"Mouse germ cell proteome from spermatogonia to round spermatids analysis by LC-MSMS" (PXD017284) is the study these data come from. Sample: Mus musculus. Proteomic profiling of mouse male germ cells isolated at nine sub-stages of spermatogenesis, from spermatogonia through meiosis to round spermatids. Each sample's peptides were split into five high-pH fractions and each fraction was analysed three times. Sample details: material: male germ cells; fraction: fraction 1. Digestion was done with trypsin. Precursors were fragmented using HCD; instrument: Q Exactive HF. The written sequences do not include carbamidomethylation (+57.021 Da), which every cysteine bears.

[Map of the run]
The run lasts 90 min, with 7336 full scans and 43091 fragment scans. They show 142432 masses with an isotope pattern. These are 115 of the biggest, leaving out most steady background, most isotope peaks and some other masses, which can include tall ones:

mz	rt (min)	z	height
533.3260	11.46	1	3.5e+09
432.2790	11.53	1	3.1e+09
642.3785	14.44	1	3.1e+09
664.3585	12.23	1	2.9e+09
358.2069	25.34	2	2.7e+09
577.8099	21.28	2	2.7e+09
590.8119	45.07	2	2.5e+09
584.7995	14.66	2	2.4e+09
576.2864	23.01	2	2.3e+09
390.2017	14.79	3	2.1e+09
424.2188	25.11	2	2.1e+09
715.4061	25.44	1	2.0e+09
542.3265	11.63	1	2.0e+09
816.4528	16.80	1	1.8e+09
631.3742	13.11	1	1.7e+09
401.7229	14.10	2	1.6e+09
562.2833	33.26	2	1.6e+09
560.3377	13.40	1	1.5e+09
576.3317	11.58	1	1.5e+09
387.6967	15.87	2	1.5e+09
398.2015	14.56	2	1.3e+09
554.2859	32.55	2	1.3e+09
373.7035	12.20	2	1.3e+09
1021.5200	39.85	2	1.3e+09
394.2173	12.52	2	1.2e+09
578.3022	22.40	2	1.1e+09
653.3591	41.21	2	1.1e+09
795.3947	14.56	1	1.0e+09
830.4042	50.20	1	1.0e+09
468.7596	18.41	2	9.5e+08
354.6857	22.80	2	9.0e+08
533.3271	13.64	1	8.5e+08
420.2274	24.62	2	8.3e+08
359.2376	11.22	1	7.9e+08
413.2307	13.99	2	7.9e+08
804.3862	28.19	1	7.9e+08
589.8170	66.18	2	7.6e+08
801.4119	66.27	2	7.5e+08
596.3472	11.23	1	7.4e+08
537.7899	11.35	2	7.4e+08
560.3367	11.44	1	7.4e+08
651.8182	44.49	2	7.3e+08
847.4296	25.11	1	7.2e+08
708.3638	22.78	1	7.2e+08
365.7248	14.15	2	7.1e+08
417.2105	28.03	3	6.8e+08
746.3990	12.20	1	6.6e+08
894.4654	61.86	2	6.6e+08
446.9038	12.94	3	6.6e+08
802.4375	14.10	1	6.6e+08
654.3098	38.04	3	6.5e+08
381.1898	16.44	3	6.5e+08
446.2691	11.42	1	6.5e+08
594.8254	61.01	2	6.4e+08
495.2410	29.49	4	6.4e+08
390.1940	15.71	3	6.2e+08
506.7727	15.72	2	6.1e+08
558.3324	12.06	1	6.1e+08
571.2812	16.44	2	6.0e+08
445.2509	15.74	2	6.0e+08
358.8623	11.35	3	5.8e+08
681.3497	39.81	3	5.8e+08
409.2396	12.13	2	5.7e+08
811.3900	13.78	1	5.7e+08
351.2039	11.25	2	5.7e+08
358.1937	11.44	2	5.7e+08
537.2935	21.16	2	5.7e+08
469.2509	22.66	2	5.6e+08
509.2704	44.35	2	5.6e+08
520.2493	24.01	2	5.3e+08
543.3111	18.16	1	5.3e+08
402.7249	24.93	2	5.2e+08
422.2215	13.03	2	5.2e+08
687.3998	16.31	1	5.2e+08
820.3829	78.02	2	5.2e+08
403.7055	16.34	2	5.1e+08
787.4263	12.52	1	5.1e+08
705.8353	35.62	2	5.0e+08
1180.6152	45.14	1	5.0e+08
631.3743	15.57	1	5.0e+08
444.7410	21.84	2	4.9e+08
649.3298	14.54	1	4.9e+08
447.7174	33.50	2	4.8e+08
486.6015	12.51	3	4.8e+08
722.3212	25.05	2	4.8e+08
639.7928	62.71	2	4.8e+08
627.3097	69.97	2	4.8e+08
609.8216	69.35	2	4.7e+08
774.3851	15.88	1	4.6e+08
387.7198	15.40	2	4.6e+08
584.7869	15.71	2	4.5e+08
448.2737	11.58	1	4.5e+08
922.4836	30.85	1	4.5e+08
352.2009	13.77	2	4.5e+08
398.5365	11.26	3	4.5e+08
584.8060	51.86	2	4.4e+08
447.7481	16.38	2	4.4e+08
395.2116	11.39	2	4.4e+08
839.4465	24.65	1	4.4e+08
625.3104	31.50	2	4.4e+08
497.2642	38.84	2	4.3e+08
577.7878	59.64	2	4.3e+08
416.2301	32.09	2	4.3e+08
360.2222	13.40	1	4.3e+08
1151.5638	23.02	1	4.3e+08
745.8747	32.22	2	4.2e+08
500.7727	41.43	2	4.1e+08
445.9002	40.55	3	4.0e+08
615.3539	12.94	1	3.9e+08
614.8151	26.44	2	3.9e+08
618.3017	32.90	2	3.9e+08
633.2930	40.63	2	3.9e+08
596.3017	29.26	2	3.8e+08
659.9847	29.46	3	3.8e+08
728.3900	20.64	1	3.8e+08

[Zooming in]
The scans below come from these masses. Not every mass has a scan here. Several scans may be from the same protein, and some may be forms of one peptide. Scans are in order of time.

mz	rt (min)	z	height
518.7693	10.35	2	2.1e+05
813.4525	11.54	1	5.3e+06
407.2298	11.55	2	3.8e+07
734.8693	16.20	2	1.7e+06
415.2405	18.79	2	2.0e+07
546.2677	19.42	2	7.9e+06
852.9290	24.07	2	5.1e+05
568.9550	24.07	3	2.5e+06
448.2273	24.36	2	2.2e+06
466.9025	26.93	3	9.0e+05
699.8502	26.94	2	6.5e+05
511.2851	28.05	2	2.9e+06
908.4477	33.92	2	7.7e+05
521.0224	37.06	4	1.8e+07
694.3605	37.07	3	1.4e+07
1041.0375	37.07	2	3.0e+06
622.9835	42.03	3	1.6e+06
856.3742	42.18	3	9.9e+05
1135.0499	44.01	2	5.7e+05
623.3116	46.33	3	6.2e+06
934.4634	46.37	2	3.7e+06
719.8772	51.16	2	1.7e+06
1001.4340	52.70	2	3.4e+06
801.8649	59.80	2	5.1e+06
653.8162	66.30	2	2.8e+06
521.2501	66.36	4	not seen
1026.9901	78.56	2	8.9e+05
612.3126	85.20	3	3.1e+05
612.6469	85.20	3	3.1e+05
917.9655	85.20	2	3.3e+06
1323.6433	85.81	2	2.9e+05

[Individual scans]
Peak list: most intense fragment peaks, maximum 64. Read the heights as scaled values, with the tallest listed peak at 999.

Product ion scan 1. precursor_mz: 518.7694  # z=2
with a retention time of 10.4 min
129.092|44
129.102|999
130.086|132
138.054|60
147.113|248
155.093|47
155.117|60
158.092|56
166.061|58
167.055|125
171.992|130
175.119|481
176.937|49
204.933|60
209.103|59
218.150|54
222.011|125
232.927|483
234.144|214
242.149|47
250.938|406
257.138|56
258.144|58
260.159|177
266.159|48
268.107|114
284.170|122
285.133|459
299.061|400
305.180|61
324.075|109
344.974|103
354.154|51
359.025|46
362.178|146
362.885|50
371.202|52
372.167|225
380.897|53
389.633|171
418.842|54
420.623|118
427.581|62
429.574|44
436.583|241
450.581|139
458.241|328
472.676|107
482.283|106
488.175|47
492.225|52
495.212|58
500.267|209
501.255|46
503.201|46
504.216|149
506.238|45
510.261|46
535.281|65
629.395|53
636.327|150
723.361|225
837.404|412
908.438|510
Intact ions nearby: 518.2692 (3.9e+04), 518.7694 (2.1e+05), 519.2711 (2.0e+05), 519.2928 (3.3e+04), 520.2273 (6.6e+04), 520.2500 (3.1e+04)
Plausible peptides: {"KANSTTTASR": 0.99}
Annotated peaks: y1-NH3 at 158.092, y1 at 175.119, parent-NH3++ at 510.261, y5 at 535.281, y6 at 636.327, y7 at 723.361, y8 at 837.404, y9 at 908.438

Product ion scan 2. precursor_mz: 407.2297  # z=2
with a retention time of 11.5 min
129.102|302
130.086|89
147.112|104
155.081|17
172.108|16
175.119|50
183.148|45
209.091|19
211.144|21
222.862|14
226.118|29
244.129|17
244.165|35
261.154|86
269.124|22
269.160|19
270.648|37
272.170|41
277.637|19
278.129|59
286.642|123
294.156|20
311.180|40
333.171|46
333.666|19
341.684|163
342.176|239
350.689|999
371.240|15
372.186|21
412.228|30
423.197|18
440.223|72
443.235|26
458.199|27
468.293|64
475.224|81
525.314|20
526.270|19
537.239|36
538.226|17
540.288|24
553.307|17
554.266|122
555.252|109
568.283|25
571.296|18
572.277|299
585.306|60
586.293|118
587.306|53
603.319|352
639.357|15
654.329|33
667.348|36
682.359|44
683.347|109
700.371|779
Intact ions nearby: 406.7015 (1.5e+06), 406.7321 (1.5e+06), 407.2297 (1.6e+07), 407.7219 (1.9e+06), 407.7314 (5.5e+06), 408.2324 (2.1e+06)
Plausible peptides: {"LPGRENK": 0.99}
Annotated peaks: y1-H2O at 129.102, y1-NH3 at 130.086, y1 at 147.112, internal-PG at 155.081, a2 at 183.148, b2 at 211.144, y2-NH3 at 244.129, y2 at 261.154, internal-PGR at 311.180, y6-H2O++ at 341.684, y6-NH3++ at 342.176, y6++ at 350.689, y3-H2O at 372.186, internal-PGRE at 440.223, a5 at 525.314, b5 at 553.307, internal-PGREN at 554.266, y5-H2O at 585.306, y5-NH3 at 586.293, y5 at 603.319, a6 at 639.357, b6 at 667.348, y6-H2O at 682.359, y6-NH3 at 683.347, y6 at 700.371

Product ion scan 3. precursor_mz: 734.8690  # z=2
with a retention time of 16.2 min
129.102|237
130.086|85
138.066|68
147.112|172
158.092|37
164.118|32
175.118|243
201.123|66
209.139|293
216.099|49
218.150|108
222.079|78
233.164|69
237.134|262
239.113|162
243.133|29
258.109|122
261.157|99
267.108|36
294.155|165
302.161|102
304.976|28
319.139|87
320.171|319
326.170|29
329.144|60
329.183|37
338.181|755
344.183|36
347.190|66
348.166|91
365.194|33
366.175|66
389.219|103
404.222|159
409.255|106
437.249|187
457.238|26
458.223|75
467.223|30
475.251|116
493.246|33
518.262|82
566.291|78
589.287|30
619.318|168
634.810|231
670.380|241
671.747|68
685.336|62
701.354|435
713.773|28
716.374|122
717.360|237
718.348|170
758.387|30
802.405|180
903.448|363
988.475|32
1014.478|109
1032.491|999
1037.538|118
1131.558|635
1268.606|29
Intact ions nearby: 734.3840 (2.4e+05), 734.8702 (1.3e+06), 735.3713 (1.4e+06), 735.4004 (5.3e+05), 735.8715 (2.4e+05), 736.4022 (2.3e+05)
Plausible peptides: {"VTHVETTPAETGAR": 0.99}
Annotated peaks: y1-NH3 at 158.092, y1 at 175.118, b2 at 201.123, internal-HV-CO at 209.139, internal-HV at 237.134, internal-TH at 239.113, b3-H2O at 320.171, b3 at 338.181, internal-HVE-H2O at 348.166, internal-HVE at 366.175, y4 at 404.222, a4 at 409.255, b4 at 437.249, internal-THVE at 467.223, b5 at 566.291, y12++ at 634.810, y13++ at 685.336, y7 at 701.354, y8 at 802.405, y9 at 903.448, y10-H2O at 1014.478, y10 at 1032.491, y11 at 1131.558, y12 at 1268.606

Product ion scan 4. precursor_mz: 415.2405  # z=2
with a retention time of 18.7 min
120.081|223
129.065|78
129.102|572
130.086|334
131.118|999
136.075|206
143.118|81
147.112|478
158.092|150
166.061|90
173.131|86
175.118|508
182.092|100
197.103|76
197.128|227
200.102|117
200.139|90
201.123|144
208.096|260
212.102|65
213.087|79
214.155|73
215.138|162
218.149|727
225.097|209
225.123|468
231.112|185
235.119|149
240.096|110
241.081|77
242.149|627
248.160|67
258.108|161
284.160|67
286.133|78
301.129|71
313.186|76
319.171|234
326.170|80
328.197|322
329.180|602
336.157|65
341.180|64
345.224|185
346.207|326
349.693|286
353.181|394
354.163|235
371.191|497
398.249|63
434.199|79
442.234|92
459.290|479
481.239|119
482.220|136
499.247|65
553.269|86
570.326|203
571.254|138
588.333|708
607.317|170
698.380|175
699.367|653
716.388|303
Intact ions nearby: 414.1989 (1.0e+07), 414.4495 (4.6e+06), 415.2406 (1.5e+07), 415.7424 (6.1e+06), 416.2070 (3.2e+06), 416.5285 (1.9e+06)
Plausible peptides: {"LQELQAK": 0.50, "LQEIQAK": 0.50}
Mass alone cannot separate the I and L versions.
Annotated peaks for the leading candidate: y1-H2O at 129.102, y1-NH3 at 130.086, y1 at 147.112, internal-QA at 200.102, y2-H2O at 200.139, y2-NH3 at 201.123, a2 at 214.155, y2 at 218.149, b2-NH3 at 225.123, internal-QE-H2O at 240.096, b2 at 242.149, internal-QE at 258.108, internal-LQA at 313.186, y3-H2O at 328.197, y3-NH3 at 329.180, y3 at 346.207, y6-H2O++ at 349.693, b3-H2O at 353.181, b3-NH3 at 354.163, b3 at 371.191, y4 at 459.290, internal-QELQ at 499.247, y5-H2O at 570.326, y5 at 588.333, y6-H2O at 698.380, y6-NH3 at 699.367, y6 at 716.388

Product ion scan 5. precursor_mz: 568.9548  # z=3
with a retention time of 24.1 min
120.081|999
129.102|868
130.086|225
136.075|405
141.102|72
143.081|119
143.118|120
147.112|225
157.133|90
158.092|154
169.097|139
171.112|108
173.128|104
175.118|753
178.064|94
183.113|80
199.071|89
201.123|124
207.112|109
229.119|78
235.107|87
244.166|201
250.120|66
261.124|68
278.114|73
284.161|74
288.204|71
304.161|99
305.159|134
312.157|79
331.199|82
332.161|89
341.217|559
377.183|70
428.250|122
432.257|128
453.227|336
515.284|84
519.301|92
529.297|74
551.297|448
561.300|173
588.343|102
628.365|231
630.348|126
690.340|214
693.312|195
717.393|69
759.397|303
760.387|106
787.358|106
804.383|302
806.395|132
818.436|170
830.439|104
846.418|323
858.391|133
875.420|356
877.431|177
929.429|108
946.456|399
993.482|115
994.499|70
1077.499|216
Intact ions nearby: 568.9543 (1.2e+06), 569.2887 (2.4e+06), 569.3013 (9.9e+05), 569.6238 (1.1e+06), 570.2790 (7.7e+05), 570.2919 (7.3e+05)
Plausible peptides: {"KAVESLMAANEEKER": 0.99}
Annotated peaks: b3-H2O++ at 141.102, y1-NH3 at 158.092, y1 at 175.118, b2-NH3 at 183.113, y2 at 304.161, internal-SLM at 332.161, b4 at 428.250, y3 at 432.257, b5 at 515.284, y4 at 561.300, b6 at 628.365, y5 at 690.340, y6-NH3 at 787.358, y6 at 804.383, b8 at 830.439, y7-NH3 at 858.391, y7 at 875.420, y8-NH3 at 929.429, y8 at 946.456, y9 at 1077.499

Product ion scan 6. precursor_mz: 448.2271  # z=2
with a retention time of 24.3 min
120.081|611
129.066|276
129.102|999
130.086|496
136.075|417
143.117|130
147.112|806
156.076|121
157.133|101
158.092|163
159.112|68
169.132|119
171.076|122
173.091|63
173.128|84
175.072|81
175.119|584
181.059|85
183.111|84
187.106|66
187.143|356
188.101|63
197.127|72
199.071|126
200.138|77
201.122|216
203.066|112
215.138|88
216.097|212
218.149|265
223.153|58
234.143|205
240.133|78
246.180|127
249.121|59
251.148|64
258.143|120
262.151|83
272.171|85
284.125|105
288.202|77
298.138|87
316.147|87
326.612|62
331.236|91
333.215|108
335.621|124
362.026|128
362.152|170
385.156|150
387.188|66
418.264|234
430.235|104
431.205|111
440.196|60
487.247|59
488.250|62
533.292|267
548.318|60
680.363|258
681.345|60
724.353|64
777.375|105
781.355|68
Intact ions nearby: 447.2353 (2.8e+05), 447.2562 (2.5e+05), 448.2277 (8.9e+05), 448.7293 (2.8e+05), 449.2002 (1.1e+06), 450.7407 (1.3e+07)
Plausible peptides: {"TNFN[+0.9840]SLAK": 0.99}
Annotated peaks: imm. F at 120.081, y1-H2O at 129.102, y1-NH3 at 130.086, y1 at 147.112, a2 at 188.101, b2-NH3 at 199.071, y2-H2O at 200.138, y2-NH3 at 201.122, b2 at 216.097, y2 at 218.149, y5-H2O++ at 258.143, internal-N[+0.9840]SL-H2O at 298.138, internal-N[+0.9840]SL at 316.147, y3 at 331.236, internal-N[+0.9840]SLA at 387.188, y4 at 418.264, y5 at 533.292, y6 at 680.363, y7-NH3 at 777.375

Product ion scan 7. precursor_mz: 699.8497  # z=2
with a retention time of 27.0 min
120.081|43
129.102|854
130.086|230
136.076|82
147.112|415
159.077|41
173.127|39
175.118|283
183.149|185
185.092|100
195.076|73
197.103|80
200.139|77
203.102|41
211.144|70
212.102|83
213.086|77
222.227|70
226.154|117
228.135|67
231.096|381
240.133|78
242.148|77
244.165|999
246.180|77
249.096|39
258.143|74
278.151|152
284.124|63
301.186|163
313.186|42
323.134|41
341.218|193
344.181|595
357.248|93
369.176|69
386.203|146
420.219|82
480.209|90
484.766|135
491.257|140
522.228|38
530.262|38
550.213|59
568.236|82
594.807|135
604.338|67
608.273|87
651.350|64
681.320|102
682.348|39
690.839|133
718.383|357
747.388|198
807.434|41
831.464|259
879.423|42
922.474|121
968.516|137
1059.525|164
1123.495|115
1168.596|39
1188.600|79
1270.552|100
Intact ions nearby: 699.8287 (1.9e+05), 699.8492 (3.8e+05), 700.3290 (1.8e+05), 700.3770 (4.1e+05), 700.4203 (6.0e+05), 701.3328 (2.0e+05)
Plausible peptides: {"ETAEHLNLAGTSR": 0.99}
Annotated peaks: y1 at 175.118, a2 at 203.102, b2-H2O at 213.086, b2 at 231.096, internal-LAG at 242.148, b3-H2O at 284.124, internal-LNL at 341.218, y4 at 420.219, y9++ at 484.766, y5 at 491.257, b5 at 568.236, y6 at 604.338, b6 at 681.320, parent-H2O++ at 690.839, y7 at 718.383, y8 at 831.464, y9 at 968.516, y11 at 1168.596
Probably co-isolated: KFEDATVQSDMK [z=2] - y1 at 147.112, y2 at 278.151, y4 at 480.209, y5 at 608.273, y8 at 879.423, y10 at 1123.495, y11 at 1270.552

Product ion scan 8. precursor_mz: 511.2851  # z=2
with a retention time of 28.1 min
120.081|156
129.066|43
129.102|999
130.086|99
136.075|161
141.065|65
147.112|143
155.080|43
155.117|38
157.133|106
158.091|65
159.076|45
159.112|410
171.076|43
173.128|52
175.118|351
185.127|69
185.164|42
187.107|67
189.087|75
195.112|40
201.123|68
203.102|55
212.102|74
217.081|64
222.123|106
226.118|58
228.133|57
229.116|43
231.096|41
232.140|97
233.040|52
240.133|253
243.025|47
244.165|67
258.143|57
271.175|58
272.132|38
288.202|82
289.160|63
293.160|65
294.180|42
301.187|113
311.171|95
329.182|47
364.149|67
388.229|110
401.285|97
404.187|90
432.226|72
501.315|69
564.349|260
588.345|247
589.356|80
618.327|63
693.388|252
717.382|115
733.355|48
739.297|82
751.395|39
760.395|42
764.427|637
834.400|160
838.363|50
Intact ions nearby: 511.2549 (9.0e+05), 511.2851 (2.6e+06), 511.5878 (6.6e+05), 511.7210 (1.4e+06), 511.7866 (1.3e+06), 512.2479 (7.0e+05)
Plausible peptides: {"EKAEYLLR": 0.99}
Annotated peaks: imm. Y at 136.075, y1-NH3 at 158.091, y1 at 175.118, b2-H2O at 240.133, b2 at 258.143, y2-NH3 at 271.175, y2 at 288.202, a3 at 301.187, b3-H2O at 311.171, b3 at 329.182, internal-AEY at 364.149, y3 at 401.285, y4 at 564.349, y5 at 693.388, y6 at 764.427

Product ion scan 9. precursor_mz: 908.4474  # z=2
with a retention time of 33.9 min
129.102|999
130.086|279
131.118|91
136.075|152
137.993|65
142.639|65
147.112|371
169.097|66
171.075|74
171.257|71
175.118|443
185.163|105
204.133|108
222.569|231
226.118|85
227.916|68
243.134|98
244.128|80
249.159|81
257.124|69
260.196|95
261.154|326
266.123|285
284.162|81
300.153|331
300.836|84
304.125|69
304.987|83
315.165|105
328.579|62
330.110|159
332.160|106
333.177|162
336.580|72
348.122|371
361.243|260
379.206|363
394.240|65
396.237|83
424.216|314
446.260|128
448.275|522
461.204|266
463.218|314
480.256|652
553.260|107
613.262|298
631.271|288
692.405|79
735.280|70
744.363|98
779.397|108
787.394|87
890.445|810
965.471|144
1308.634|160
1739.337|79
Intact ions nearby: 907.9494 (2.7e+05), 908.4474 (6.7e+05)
Plausible peptides: no confident match

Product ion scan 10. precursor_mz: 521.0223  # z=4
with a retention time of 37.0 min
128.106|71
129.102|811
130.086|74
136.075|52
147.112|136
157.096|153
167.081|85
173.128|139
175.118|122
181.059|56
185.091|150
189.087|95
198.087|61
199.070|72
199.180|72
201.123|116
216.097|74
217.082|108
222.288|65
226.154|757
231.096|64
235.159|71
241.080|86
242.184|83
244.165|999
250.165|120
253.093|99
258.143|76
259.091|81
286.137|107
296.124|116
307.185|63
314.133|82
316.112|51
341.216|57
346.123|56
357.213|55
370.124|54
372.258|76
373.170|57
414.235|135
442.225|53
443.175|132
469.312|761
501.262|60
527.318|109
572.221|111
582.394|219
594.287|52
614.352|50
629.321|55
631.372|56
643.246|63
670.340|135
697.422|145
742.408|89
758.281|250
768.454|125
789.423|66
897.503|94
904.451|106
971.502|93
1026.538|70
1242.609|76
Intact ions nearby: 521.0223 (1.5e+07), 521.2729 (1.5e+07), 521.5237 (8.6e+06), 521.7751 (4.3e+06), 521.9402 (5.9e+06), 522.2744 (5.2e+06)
Plausible peptides: {"LKN[+0.9840]GLSQPSEEEADIPKPK": 0.98}
Annotated peaks: y1-H2O at 129.102, y1-NH3 at 130.086, y1 at 147.112, y2-H2O at 226.154, y4++ at 235.159, b2 at 242.184, y2 at 244.165, internal-GLS at 258.143, internal-N[+0.9840]GL at 286.137, internal-PSE-H2O at 296.124, internal-PSE at 314.133, internal-EAD at 316.112, internal-SEE at 346.123, b3 at 357.213, y3 at 372.258, internal-N[+0.9840]GLS at 373.170, b4 at 414.235, internal-PSEE at 443.175, y4 at 469.312, b5 at 527.318, internal-PSEEE at 572.221, y5 at 582.394, b6 at 614.352, y12++ at 670.340, y6 at 697.422, b7 at 742.408, y7 at 768.454, y8 at 897.503, y9 at 1026.538, y11 at 1242.609

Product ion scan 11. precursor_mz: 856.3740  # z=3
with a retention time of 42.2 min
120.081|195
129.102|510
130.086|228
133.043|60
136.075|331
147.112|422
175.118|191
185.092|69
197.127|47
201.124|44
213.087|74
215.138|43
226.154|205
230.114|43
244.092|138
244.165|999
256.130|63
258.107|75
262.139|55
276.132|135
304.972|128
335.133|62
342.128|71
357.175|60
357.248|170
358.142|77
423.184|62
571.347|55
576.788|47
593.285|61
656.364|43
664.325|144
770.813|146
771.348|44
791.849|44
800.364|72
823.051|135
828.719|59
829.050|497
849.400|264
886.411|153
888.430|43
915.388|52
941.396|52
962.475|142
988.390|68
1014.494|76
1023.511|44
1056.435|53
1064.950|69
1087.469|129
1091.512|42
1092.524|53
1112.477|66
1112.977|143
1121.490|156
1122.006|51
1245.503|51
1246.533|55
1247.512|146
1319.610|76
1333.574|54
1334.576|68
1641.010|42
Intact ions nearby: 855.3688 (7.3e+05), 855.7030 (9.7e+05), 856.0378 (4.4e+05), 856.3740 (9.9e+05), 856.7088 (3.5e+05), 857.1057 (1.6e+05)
Plausible peptides: {"KHEDGEEYVCPMELGQASGSSQK as its M+1 isotope": 0.90}
Annotated peaks: y1-H2O at 129.102, y1-NH3 at 130.086, imm. C(cam) at 133.043, imm. Y at 136.075, y1 at 147.112, internal-PME at 358.142, y6 at 593.285, y7 at 664.325, y9 at 849.400, y10 at 962.475, b8 at 988.390, b9 at 1087.469, y11 at 1091.512, y11 isotope at 1092.524, b10 at 1247.512, y13 at 1319.610

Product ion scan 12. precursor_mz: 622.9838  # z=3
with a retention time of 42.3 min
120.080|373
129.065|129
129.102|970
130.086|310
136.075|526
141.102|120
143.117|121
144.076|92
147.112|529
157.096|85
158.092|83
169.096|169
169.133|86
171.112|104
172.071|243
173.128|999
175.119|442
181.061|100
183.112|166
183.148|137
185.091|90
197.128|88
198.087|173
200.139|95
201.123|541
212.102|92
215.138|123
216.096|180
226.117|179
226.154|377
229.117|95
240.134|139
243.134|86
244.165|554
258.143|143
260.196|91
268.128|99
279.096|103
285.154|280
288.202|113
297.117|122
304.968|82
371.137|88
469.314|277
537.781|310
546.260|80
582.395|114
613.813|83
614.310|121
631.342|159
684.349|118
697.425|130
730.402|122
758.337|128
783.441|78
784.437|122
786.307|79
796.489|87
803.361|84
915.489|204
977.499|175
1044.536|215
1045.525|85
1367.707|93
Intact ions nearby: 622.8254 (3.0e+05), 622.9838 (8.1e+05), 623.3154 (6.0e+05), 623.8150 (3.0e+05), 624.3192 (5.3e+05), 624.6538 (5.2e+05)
Plausible peptides: {"NGLSQPSEEEVDIPKPK": 0.99}
Annotated peaks: y1-H2O at 129.102, y1-NH3 at 130.086, a2 at 144.076, y1 at 147.112, b2 at 172.071, y2-H2O at 226.154, internal-GLS-H2O at 240.134, y2 at 244.165, internal-GLS at 258.143, b3-NH3 at 268.128, b3 at 285.154, y4 at 469.314, y5 at 582.395, y12++ at 684.349, y6 at 697.425, y7 at 796.489, y12 at 1367.707
Probably co-isolated: SLEGQVENLQK [z=2] - b2 at 201.123, b6 at 614.310, y5 at 631.342, y6 at 730.402, y8 at 915.489

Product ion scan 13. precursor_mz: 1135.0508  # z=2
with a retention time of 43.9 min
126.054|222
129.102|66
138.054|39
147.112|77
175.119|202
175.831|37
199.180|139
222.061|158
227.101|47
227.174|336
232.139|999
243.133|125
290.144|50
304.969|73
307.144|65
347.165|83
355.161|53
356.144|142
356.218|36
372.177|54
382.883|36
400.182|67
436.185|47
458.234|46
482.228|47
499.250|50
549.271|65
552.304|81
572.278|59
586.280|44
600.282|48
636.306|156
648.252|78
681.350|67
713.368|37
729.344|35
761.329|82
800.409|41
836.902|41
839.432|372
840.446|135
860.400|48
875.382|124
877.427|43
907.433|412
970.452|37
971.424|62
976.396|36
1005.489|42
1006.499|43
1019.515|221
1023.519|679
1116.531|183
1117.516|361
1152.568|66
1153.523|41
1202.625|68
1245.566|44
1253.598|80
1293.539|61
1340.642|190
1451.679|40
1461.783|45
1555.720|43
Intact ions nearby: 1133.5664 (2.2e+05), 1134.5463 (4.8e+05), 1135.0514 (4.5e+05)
Plausible peptides: {"LLLEEDSQSTEPSPGLNSSHK as its M+1 isotope": 0.99}
Annotated peaks: y1-H2O at 129.102, y1 at 147.112, a2 at 199.180, b2 at 227.174, internal-LLE at 356.218, internal-LEE at 372.177, y4 at 458.234, y5 at 572.278, b6 at 713.368, b7 at 800.409, y8 at 839.432, y10-NH3 at 1006.499, y10 at 1023.519, b10 at 1116.531, y11 at 1152.568, b11 at 1245.566, y12 at 1253.598, y13 at 1340.642, y14-NH3 at 1451.679, y15 at 1555.720

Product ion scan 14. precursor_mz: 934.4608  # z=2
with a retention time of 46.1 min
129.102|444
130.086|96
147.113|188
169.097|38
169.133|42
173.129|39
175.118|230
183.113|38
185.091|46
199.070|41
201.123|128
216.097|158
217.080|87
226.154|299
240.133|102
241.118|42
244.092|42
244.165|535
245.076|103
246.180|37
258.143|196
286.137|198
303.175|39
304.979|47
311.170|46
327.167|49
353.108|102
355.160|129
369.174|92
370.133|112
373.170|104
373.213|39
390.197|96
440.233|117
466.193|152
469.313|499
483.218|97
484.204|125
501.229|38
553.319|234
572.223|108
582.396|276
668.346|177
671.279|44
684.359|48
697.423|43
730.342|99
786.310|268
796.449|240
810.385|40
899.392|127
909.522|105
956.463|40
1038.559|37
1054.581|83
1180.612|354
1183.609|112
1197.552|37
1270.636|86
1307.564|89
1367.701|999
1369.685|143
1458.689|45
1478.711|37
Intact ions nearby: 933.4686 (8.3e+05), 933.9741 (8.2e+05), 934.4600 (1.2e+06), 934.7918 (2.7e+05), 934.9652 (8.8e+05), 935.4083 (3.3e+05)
Against scan 12, this peptide measures about 0.98 Da heavier. Shared peaks include scan 12's y1, y2, y4, y5, y6, y12 and y12++. Moved by the same mass: scan 12's b3 to 286.137.
Plausible peptides: {"N[+0.9840]GLSQPSEEEVDIPKPK": 0.95}
Annotated peaks: y1-H2O at 129.102, y1-NH3 at 130.086, y1 at 147.113, internal-LS-CO at 173.129, internal-LS-H2O at 183.113, internal-PS at 185.091, internal-SE-H2O at 199.070, internal-LS at 201.123, internal-SQ at 216.097, internal-SE at 217.080, y2-H2O at 226.154, y2 at 244.165, a3 at 258.143, b3 at 286.137, b4-H2O at 355.160, b4 at 373.170, y4 at 469.313, b5-H2O at 483.218, b5-NH3 at 484.204, b5 at 501.229, internal-PSEEE at 572.223, y5 at 582.396, y12++ at 684.359, y6 at 697.423, y9 at 1054.581, y10 at 1183.609, y11 at 1270.636, y12 at 1367.701

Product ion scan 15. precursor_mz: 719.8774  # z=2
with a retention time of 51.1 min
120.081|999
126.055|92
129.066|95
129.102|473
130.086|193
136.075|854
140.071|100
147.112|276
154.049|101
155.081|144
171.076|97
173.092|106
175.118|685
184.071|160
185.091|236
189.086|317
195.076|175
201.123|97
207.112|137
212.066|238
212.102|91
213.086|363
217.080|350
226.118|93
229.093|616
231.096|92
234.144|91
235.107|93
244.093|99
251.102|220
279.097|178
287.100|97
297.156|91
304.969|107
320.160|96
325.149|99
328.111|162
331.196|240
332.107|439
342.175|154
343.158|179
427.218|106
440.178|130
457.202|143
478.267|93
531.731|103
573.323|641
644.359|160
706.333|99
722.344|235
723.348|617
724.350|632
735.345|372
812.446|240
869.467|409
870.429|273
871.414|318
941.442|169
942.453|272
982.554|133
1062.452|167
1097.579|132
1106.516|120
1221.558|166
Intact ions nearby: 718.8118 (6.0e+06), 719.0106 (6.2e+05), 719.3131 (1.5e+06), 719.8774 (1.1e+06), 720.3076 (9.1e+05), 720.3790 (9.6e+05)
Plausible peptides: {"NNLDLGPAAPSLEK": 0.99}
Annotated peaks: y1-H2O at 129.102, y1-NH3 at 130.086, y1 at 147.112, b2-NH3 at 212.066, internal-GPA at 226.118, b2 at 229.093, internal-GPAA at 297.156, b3-NH3 at 325.149, b3 at 342.175, internal-NLD at 343.158, internal-PSLE at 427.218, b4-NH3 at 440.178, b4 at 457.202, y5 at 573.323, y6 at 644.359, y8 at 812.446, y9 at 869.467, y10 at 982.554, y11 at 1097.579

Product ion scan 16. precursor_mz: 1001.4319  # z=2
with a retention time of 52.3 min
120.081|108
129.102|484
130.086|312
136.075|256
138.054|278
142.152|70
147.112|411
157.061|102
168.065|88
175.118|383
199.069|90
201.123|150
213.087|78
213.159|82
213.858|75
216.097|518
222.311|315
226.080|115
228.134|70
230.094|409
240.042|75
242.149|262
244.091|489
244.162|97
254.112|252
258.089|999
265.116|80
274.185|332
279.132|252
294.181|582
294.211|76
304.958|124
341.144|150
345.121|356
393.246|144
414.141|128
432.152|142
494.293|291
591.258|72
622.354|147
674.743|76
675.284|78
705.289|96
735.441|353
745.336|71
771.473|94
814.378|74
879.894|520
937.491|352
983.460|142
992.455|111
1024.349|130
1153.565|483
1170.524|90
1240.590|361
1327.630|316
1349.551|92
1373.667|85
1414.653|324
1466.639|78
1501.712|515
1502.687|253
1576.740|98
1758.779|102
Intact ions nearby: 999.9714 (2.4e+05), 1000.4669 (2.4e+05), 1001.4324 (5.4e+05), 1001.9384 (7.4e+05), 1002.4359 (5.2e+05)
Plausible peptides: {"NEPCSSSSSESDLQTVFK": 0.99}
Annotated peaks: imm. F at 120.081, y1-H2O at 129.102, y1-NH3 at 130.086, y1 at 147.112, internal-TV at 201.123, a2 at 216.097, b2-H2O at 226.080, internal-PC-CO at 230.094, internal-LQ at 242.149, b2 at 244.091, internal-PC at 258.089, y2 at 294.181, b3 at 341.144, internal-PCS at 345.121, y3 at 393.246, internal-PCSS at 432.152, y4 at 494.293, y5 at 622.354, y6 at 735.441, y16++ at 879.894, y8 at 937.491, y10 at 1153.565, y11 at 1240.590, y12 at 1327.630, y13 at 1414.653, y14 at 1501.712, y16 at 1758.779

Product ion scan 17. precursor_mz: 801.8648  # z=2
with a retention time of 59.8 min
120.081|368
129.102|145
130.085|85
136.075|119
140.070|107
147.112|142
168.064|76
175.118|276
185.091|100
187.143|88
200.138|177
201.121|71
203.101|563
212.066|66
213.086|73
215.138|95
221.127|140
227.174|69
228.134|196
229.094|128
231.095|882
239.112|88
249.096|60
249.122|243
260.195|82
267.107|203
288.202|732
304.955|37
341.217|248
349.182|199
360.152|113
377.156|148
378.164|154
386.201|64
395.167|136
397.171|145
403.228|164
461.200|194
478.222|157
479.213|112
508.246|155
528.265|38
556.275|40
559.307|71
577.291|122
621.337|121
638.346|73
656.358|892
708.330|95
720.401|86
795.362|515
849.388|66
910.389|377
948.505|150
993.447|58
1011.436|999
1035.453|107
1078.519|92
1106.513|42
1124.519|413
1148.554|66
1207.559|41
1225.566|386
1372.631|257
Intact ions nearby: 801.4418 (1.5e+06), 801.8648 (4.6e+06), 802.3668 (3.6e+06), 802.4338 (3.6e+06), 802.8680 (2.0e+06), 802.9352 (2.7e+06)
Plausible peptides: {"TEFTLTDSMVESSR": 0.99}
Annotated peaks: imm. F at 120.081, y1 at 175.118, internal-TL-CO at 187.143, a2 at 203.101, b2-H2O at 213.086, internal-TL at 215.138, internal-FT-CO at 221.127, b2 at 231.095, internal-FT at 249.122, y3 at 349.182, b3-H2O at 360.152, b3 at 378.164, b4-H2O at 461.200, y4 at 478.222, b4 at 479.213, y5 at 577.291, y6 at 708.330, y7 at 795.362, y8 at 910.389, y9 at 1011.436, y10-H2O at 1106.513, y10 at 1124.519, y11-H2O at 1207.559, y11 at 1225.566, y12 at 1372.631
Probably co-isolated: HEQILVLDPPSDLK [z=2] - y1 at 147.112, y2 at 260.195, b2 at 267.107, b3 at 395.167, b4 at 508.246, y5 at 559.307, y6 at 656.358, b6 at 720.401, b8 at 948.505

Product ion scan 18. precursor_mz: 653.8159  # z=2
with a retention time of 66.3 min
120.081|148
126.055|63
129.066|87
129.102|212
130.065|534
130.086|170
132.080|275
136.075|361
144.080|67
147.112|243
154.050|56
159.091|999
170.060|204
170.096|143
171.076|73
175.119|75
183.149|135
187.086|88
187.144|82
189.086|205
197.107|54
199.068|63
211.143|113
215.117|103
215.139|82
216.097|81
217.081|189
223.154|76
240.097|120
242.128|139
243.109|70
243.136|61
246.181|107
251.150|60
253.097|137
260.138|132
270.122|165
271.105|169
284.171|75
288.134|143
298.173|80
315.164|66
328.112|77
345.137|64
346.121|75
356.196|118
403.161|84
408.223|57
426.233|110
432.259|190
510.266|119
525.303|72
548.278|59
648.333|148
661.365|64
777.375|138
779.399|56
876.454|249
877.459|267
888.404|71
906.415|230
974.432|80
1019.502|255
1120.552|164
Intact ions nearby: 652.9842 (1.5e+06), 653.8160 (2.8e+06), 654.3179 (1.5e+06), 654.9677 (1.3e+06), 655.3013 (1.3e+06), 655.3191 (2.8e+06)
Plausible peptides: {"WTIEESEWVK": 0.99}
Annotated peaks: y1-H2O at 129.102, y1-NH3 at 130.086, y1 at 147.112, imm. W at 159.091, y2 at 246.181, a2 at 260.138, b2-H2O at 270.122, b2 at 288.134, internal-EES-H2O at 328.112, internal-EES at 346.121, internal-SEW at 403.161, y3 at 432.259, y5 at 648.333, y6 at 777.375, y7-H2O at 888.404, y7 at 906.415, y8 at 1019.502, y9 at 1120.552

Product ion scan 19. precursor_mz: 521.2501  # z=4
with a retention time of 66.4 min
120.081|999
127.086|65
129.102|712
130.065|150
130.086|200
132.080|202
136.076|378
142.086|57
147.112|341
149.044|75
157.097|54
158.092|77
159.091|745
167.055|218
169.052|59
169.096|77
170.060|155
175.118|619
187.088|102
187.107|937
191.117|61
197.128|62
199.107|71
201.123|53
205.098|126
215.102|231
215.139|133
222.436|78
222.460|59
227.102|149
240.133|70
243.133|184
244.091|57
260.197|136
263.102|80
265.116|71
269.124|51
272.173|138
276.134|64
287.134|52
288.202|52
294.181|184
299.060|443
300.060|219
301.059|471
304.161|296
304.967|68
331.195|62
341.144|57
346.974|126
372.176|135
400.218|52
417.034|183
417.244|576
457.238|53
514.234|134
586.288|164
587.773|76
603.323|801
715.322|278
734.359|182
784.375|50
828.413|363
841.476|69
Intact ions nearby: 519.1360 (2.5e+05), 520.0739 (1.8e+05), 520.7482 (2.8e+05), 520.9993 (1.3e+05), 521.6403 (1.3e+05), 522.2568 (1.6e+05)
Plausible peptides: {"KGEKDPENEFATMWIER as its M+2 isotope": 0.99}
Annotated peaks: imm. F at 120.081, y1-NH3 at 158.092, imm. W at 159.091, b2-NH3 at 169.096, y1 at 175.118, y2-NH3 at 287.134, y2 at 304.161, internal-PEN at 341.144, y3-NH3 at 400.218, y3 at 417.244, b9++ at 514.234, y4-NH3 at 586.288, b10++ at 587.773, y4 at 603.323, y5 at 734.359, b7 at 784.375

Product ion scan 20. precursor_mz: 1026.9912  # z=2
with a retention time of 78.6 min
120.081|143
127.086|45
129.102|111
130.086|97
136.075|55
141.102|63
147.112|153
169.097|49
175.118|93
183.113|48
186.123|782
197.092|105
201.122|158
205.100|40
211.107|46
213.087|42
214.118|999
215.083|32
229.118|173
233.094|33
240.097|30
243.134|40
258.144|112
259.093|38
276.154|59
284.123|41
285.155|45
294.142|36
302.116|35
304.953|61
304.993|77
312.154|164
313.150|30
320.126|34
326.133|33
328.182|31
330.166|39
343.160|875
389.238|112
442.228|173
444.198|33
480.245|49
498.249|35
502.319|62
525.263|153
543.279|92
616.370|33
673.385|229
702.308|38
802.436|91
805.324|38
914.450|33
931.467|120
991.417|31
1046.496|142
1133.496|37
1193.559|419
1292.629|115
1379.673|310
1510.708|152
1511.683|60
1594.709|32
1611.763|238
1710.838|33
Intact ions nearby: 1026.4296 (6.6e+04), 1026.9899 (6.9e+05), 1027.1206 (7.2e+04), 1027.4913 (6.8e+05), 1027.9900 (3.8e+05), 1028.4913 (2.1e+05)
Plausible peptides: {"NVEVTMSVFDEEGNLLEK": 0.99}
Annotated peaks: imm. F at 120.081, y1-H2O at 129.102, y1-NH3 at 130.086, y1 at 147.112, internal-VT-H2O at 183.113, a2 at 186.123, b2-NH3 at 197.092, internal-VT at 201.122, internal-TM-CO at 205.100, internal-VE-H2O at 211.107, b2 at 214.118, internal-TM-H2O at 215.083, internal-VE at 229.118, internal-TM at 233.094, internal-LE at 243.134, y2-H2O at 258.144, internal-EE at 259.093, y2 at 276.154, internal-GNL at 285.155, internal-TMS-H2O at 302.116, internal-EVT-H2O at 312.154, internal-TMS at 320.126, b3-NH3 at 326.133, internal-EVT at 330.166, b3 at 343.160, y3 at 389.238, b4 at 442.228, y4 at 502.319, b5-H2O at 525.263, b5 at 543.279, y5 at 616.370, y6 at 673.385, y7 at 802.436, y8-NH3 at 914.450, y8 at 931.467, y9 at 1046.496, y10 at 1193.559, y11 at 1292.629, y12 at 1379.673, y13 at 1510.708, y14-NH3 at 1594.709, y14 at 1611.763, y15 at 1710.838

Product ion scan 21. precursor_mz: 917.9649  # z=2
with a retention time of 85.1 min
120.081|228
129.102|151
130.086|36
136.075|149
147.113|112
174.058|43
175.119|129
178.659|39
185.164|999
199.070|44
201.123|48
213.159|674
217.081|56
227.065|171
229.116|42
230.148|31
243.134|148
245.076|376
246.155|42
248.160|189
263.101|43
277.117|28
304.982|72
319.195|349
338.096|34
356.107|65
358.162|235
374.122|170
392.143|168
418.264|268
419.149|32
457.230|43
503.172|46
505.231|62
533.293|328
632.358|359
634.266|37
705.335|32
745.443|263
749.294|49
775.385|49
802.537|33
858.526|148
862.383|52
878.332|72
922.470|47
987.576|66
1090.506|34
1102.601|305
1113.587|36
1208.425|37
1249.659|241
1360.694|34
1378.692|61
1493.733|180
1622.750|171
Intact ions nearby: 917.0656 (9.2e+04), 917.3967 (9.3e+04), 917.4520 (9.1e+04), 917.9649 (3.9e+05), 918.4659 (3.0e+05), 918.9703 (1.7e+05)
Plausible peptides: {"VLEDEFDELIVDVATK": 0.99}
Annotated peaks: imm. F at 120.081, y1-H2O at 129.102, y1-NH3 at 130.086, y1 at 147.113, a2 at 185.164, b2 at 213.159, internal-ED-CO at 217.081, internal-ED-H2O at 227.065, y2-H2O at 230.148, internal-LE at 243.134, internal-ED at 245.076, y2 at 248.160, internal-FD at 263.101, internal-EF at 277.117, y3 at 319.195, internal-LED at 358.162, internal-DEF at 392.143, y4 at 418.264, b4 at 457.230, internal-FDEL at 505.231, y5 at 533.293, y6 at 632.358, y7 at 745.443, y8 at 858.526, y9 at 987.576, b9 at 1090.506, y10 at 1102.601, y11 at 1249.659, y12-H2O at 1360.694, y12 at 1378.692, y13 at 1493.733, y14 at 1622.750

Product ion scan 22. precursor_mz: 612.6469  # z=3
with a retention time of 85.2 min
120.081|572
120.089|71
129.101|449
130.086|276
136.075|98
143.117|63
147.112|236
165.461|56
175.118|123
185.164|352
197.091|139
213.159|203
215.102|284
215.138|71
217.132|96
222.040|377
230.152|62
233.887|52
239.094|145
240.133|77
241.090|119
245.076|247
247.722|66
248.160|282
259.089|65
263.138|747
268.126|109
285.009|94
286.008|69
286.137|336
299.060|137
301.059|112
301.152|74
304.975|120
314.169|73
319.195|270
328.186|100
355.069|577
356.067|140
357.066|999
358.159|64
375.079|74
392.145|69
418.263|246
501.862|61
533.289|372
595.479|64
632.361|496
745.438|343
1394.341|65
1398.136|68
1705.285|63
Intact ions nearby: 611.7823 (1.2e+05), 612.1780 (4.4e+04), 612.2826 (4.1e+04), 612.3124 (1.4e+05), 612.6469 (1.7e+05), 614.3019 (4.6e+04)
Plausible peptides: {"VLEDEFDELIVDVATK as its M+1 isotope": 0.99}
Annotated peaks: imm. F at 120.081, y1-H2O at 129.101, y1-NH3 at 130.086, y1 at 147.112, a2 at 185.164, b2 at 213.159, y2-H2O at 230.152, y2 at 248.160, internal-DVA at 286.137, internal-VDV at 314.169, y3 at 319.195, internal-IVD at 328.186, internal-LED at 358.159, internal-DEF at 392.145, y4 at 418.263, y5 at 533.289, y6 at 632.361, y7 at 745.438

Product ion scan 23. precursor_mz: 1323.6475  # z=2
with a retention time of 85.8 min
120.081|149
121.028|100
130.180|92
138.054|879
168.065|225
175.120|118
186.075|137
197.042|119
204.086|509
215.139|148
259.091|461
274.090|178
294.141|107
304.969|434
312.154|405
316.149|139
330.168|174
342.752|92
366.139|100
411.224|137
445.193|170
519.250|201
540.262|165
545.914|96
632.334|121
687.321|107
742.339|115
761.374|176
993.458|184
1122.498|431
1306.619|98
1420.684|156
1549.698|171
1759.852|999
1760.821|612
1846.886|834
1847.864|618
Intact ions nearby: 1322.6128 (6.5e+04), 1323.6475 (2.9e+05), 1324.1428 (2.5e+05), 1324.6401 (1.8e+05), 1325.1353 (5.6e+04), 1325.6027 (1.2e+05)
Plausible peptides: {"EISVEEISPLENAIETMELTNER": 0.90}
Annotated peaks: y1 at 175.120, a2 at 215.139, internal-EE at 259.091, b3-H2O at 312.154, internal-SVE at 316.149, b3 at 330.168, b4-H2O at 411.224, internal-SVEE at 445.193, y4 at 519.250, b5-H2O at 540.262, y5 at 632.334, b6 at 687.321, y6 at 761.374, y8 at 993.458, y9 at 1122.498, y11 at 1306.619, y12 at 1420.684, y13 at 1549.698, y15 at 1759.852, y16 at 1846.886

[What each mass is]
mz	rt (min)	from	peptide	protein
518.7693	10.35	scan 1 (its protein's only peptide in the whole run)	KANSTTTASR	Brd3 (rests on one peptide)
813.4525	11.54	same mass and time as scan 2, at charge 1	LPGRENK	Rpl18
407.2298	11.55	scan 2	LPGRENK	Rpl18
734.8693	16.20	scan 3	VTHVETTPAETGAR	Nsl1
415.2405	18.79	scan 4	LQELQAK (I or L uncertain)	Ubr7
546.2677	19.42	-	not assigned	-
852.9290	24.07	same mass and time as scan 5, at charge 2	KAVESLMAANEEKER	Ppfibp1
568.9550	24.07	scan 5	KAVESLMAANEEKER	Ppfibp1
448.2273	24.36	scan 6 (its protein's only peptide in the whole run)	TNFN[+0.9840]SLAK	Abhd11 (rests on one peptide)
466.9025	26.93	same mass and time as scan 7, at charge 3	ETAEHLNLAGTSR	Ppfibp1
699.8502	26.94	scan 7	ETAEHLNLAGTSR	Ppfibp1
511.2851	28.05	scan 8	EKAEYLLR	Cnot1
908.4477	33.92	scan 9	not assigned	-
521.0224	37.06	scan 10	LKN[+0.9840]GLSQPSEEEADIPKPK	Ddx21
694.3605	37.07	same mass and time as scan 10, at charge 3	LKN[+0.9840]GLSQPSEEEADIPKPK	Ddx21
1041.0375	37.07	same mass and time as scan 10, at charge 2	LKN[+0.9840]GLSQPSEEEADIPKPK	Ddx21
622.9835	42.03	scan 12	NGLSQPSEEEVDIPKPK	Ddx21
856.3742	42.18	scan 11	KHEDGEEYVCPMELGQASGSSQK as its M+1 isotope	Ppfibp1
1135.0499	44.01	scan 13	LLLEEDSQSTEPSPGLNSSHK as its M+1 isotope	Terf2
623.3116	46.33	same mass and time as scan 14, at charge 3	N[+0.9840]GLSQPSEEEVDIPKPK	Ddx21
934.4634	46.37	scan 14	N[+0.9840]GLSQPSEEEVDIPKPK	Ddx21
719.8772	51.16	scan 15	NNLDLGPAAPSLEK	Kmt2a
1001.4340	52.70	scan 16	NEPCSSSSSESDLQTVFK	Ubr7
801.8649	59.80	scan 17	TEFTLTDSMVESSR	Terf2
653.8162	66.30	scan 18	WTIEESEWVK	Terf2
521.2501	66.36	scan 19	KGEKDPENEFATMWIER as its M+2 isotope	Dock5
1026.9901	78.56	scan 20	NVEVTMSVFDEEGNLLEK	Dock5
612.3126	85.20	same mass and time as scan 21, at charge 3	VLEDEFDELIVDVATK	Nsl1
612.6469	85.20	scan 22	VLEDEFDELIVDVATK as its M+1 isotope	Nsl1
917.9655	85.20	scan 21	VLEDEFDELIVDVATK	Nsl1
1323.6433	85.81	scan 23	EISVEEISPLENAIETMELTNER	Dock5

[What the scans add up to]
- Scans 3, 21 and 22: 2 peptides of Kinetochore-associated protein NSL1 homolog (Nsl1, Q8K305). These scans cover residues 110-125 and 236-249 of its 281 residues.
- Scans 4 and 16: 2 peptides of Putative E3 ubiquitin-protein ligase UBR7 (Ubr7, Q8BU04). These scans cover residues 257-274 and 288-294 of its 425 residues.
- Scans 5, 7 and 11: 3 peptides of Liprin-beta-1 (Ppfibp1, Q8C8U0). These scans cover residues 279-293, 510-522 and 876-898 of its 969 residues.
- Scans 10, 12 and 14: 2 peptides of Nucleolar RNA helicase 2 (Ddx21, Q9JIK5). These scans cover residues 147-165 and 186-202 of its 851 residues.
- Scans 13, 17 and 18: 3 peptides of Telomeric repeat-binding factor 2 (Terf2, O35144). These scans cover residues 186-199, 406-426 and 491-500 of its 541 residues.
- Scans 19, 20 and 23: 3 peptides of Dedicator of cytokinesis protein 5 (Dock5, B2RY04). These scans cover residues 465-482, 1470-1486 and 1506-1528 of its 1868 residues.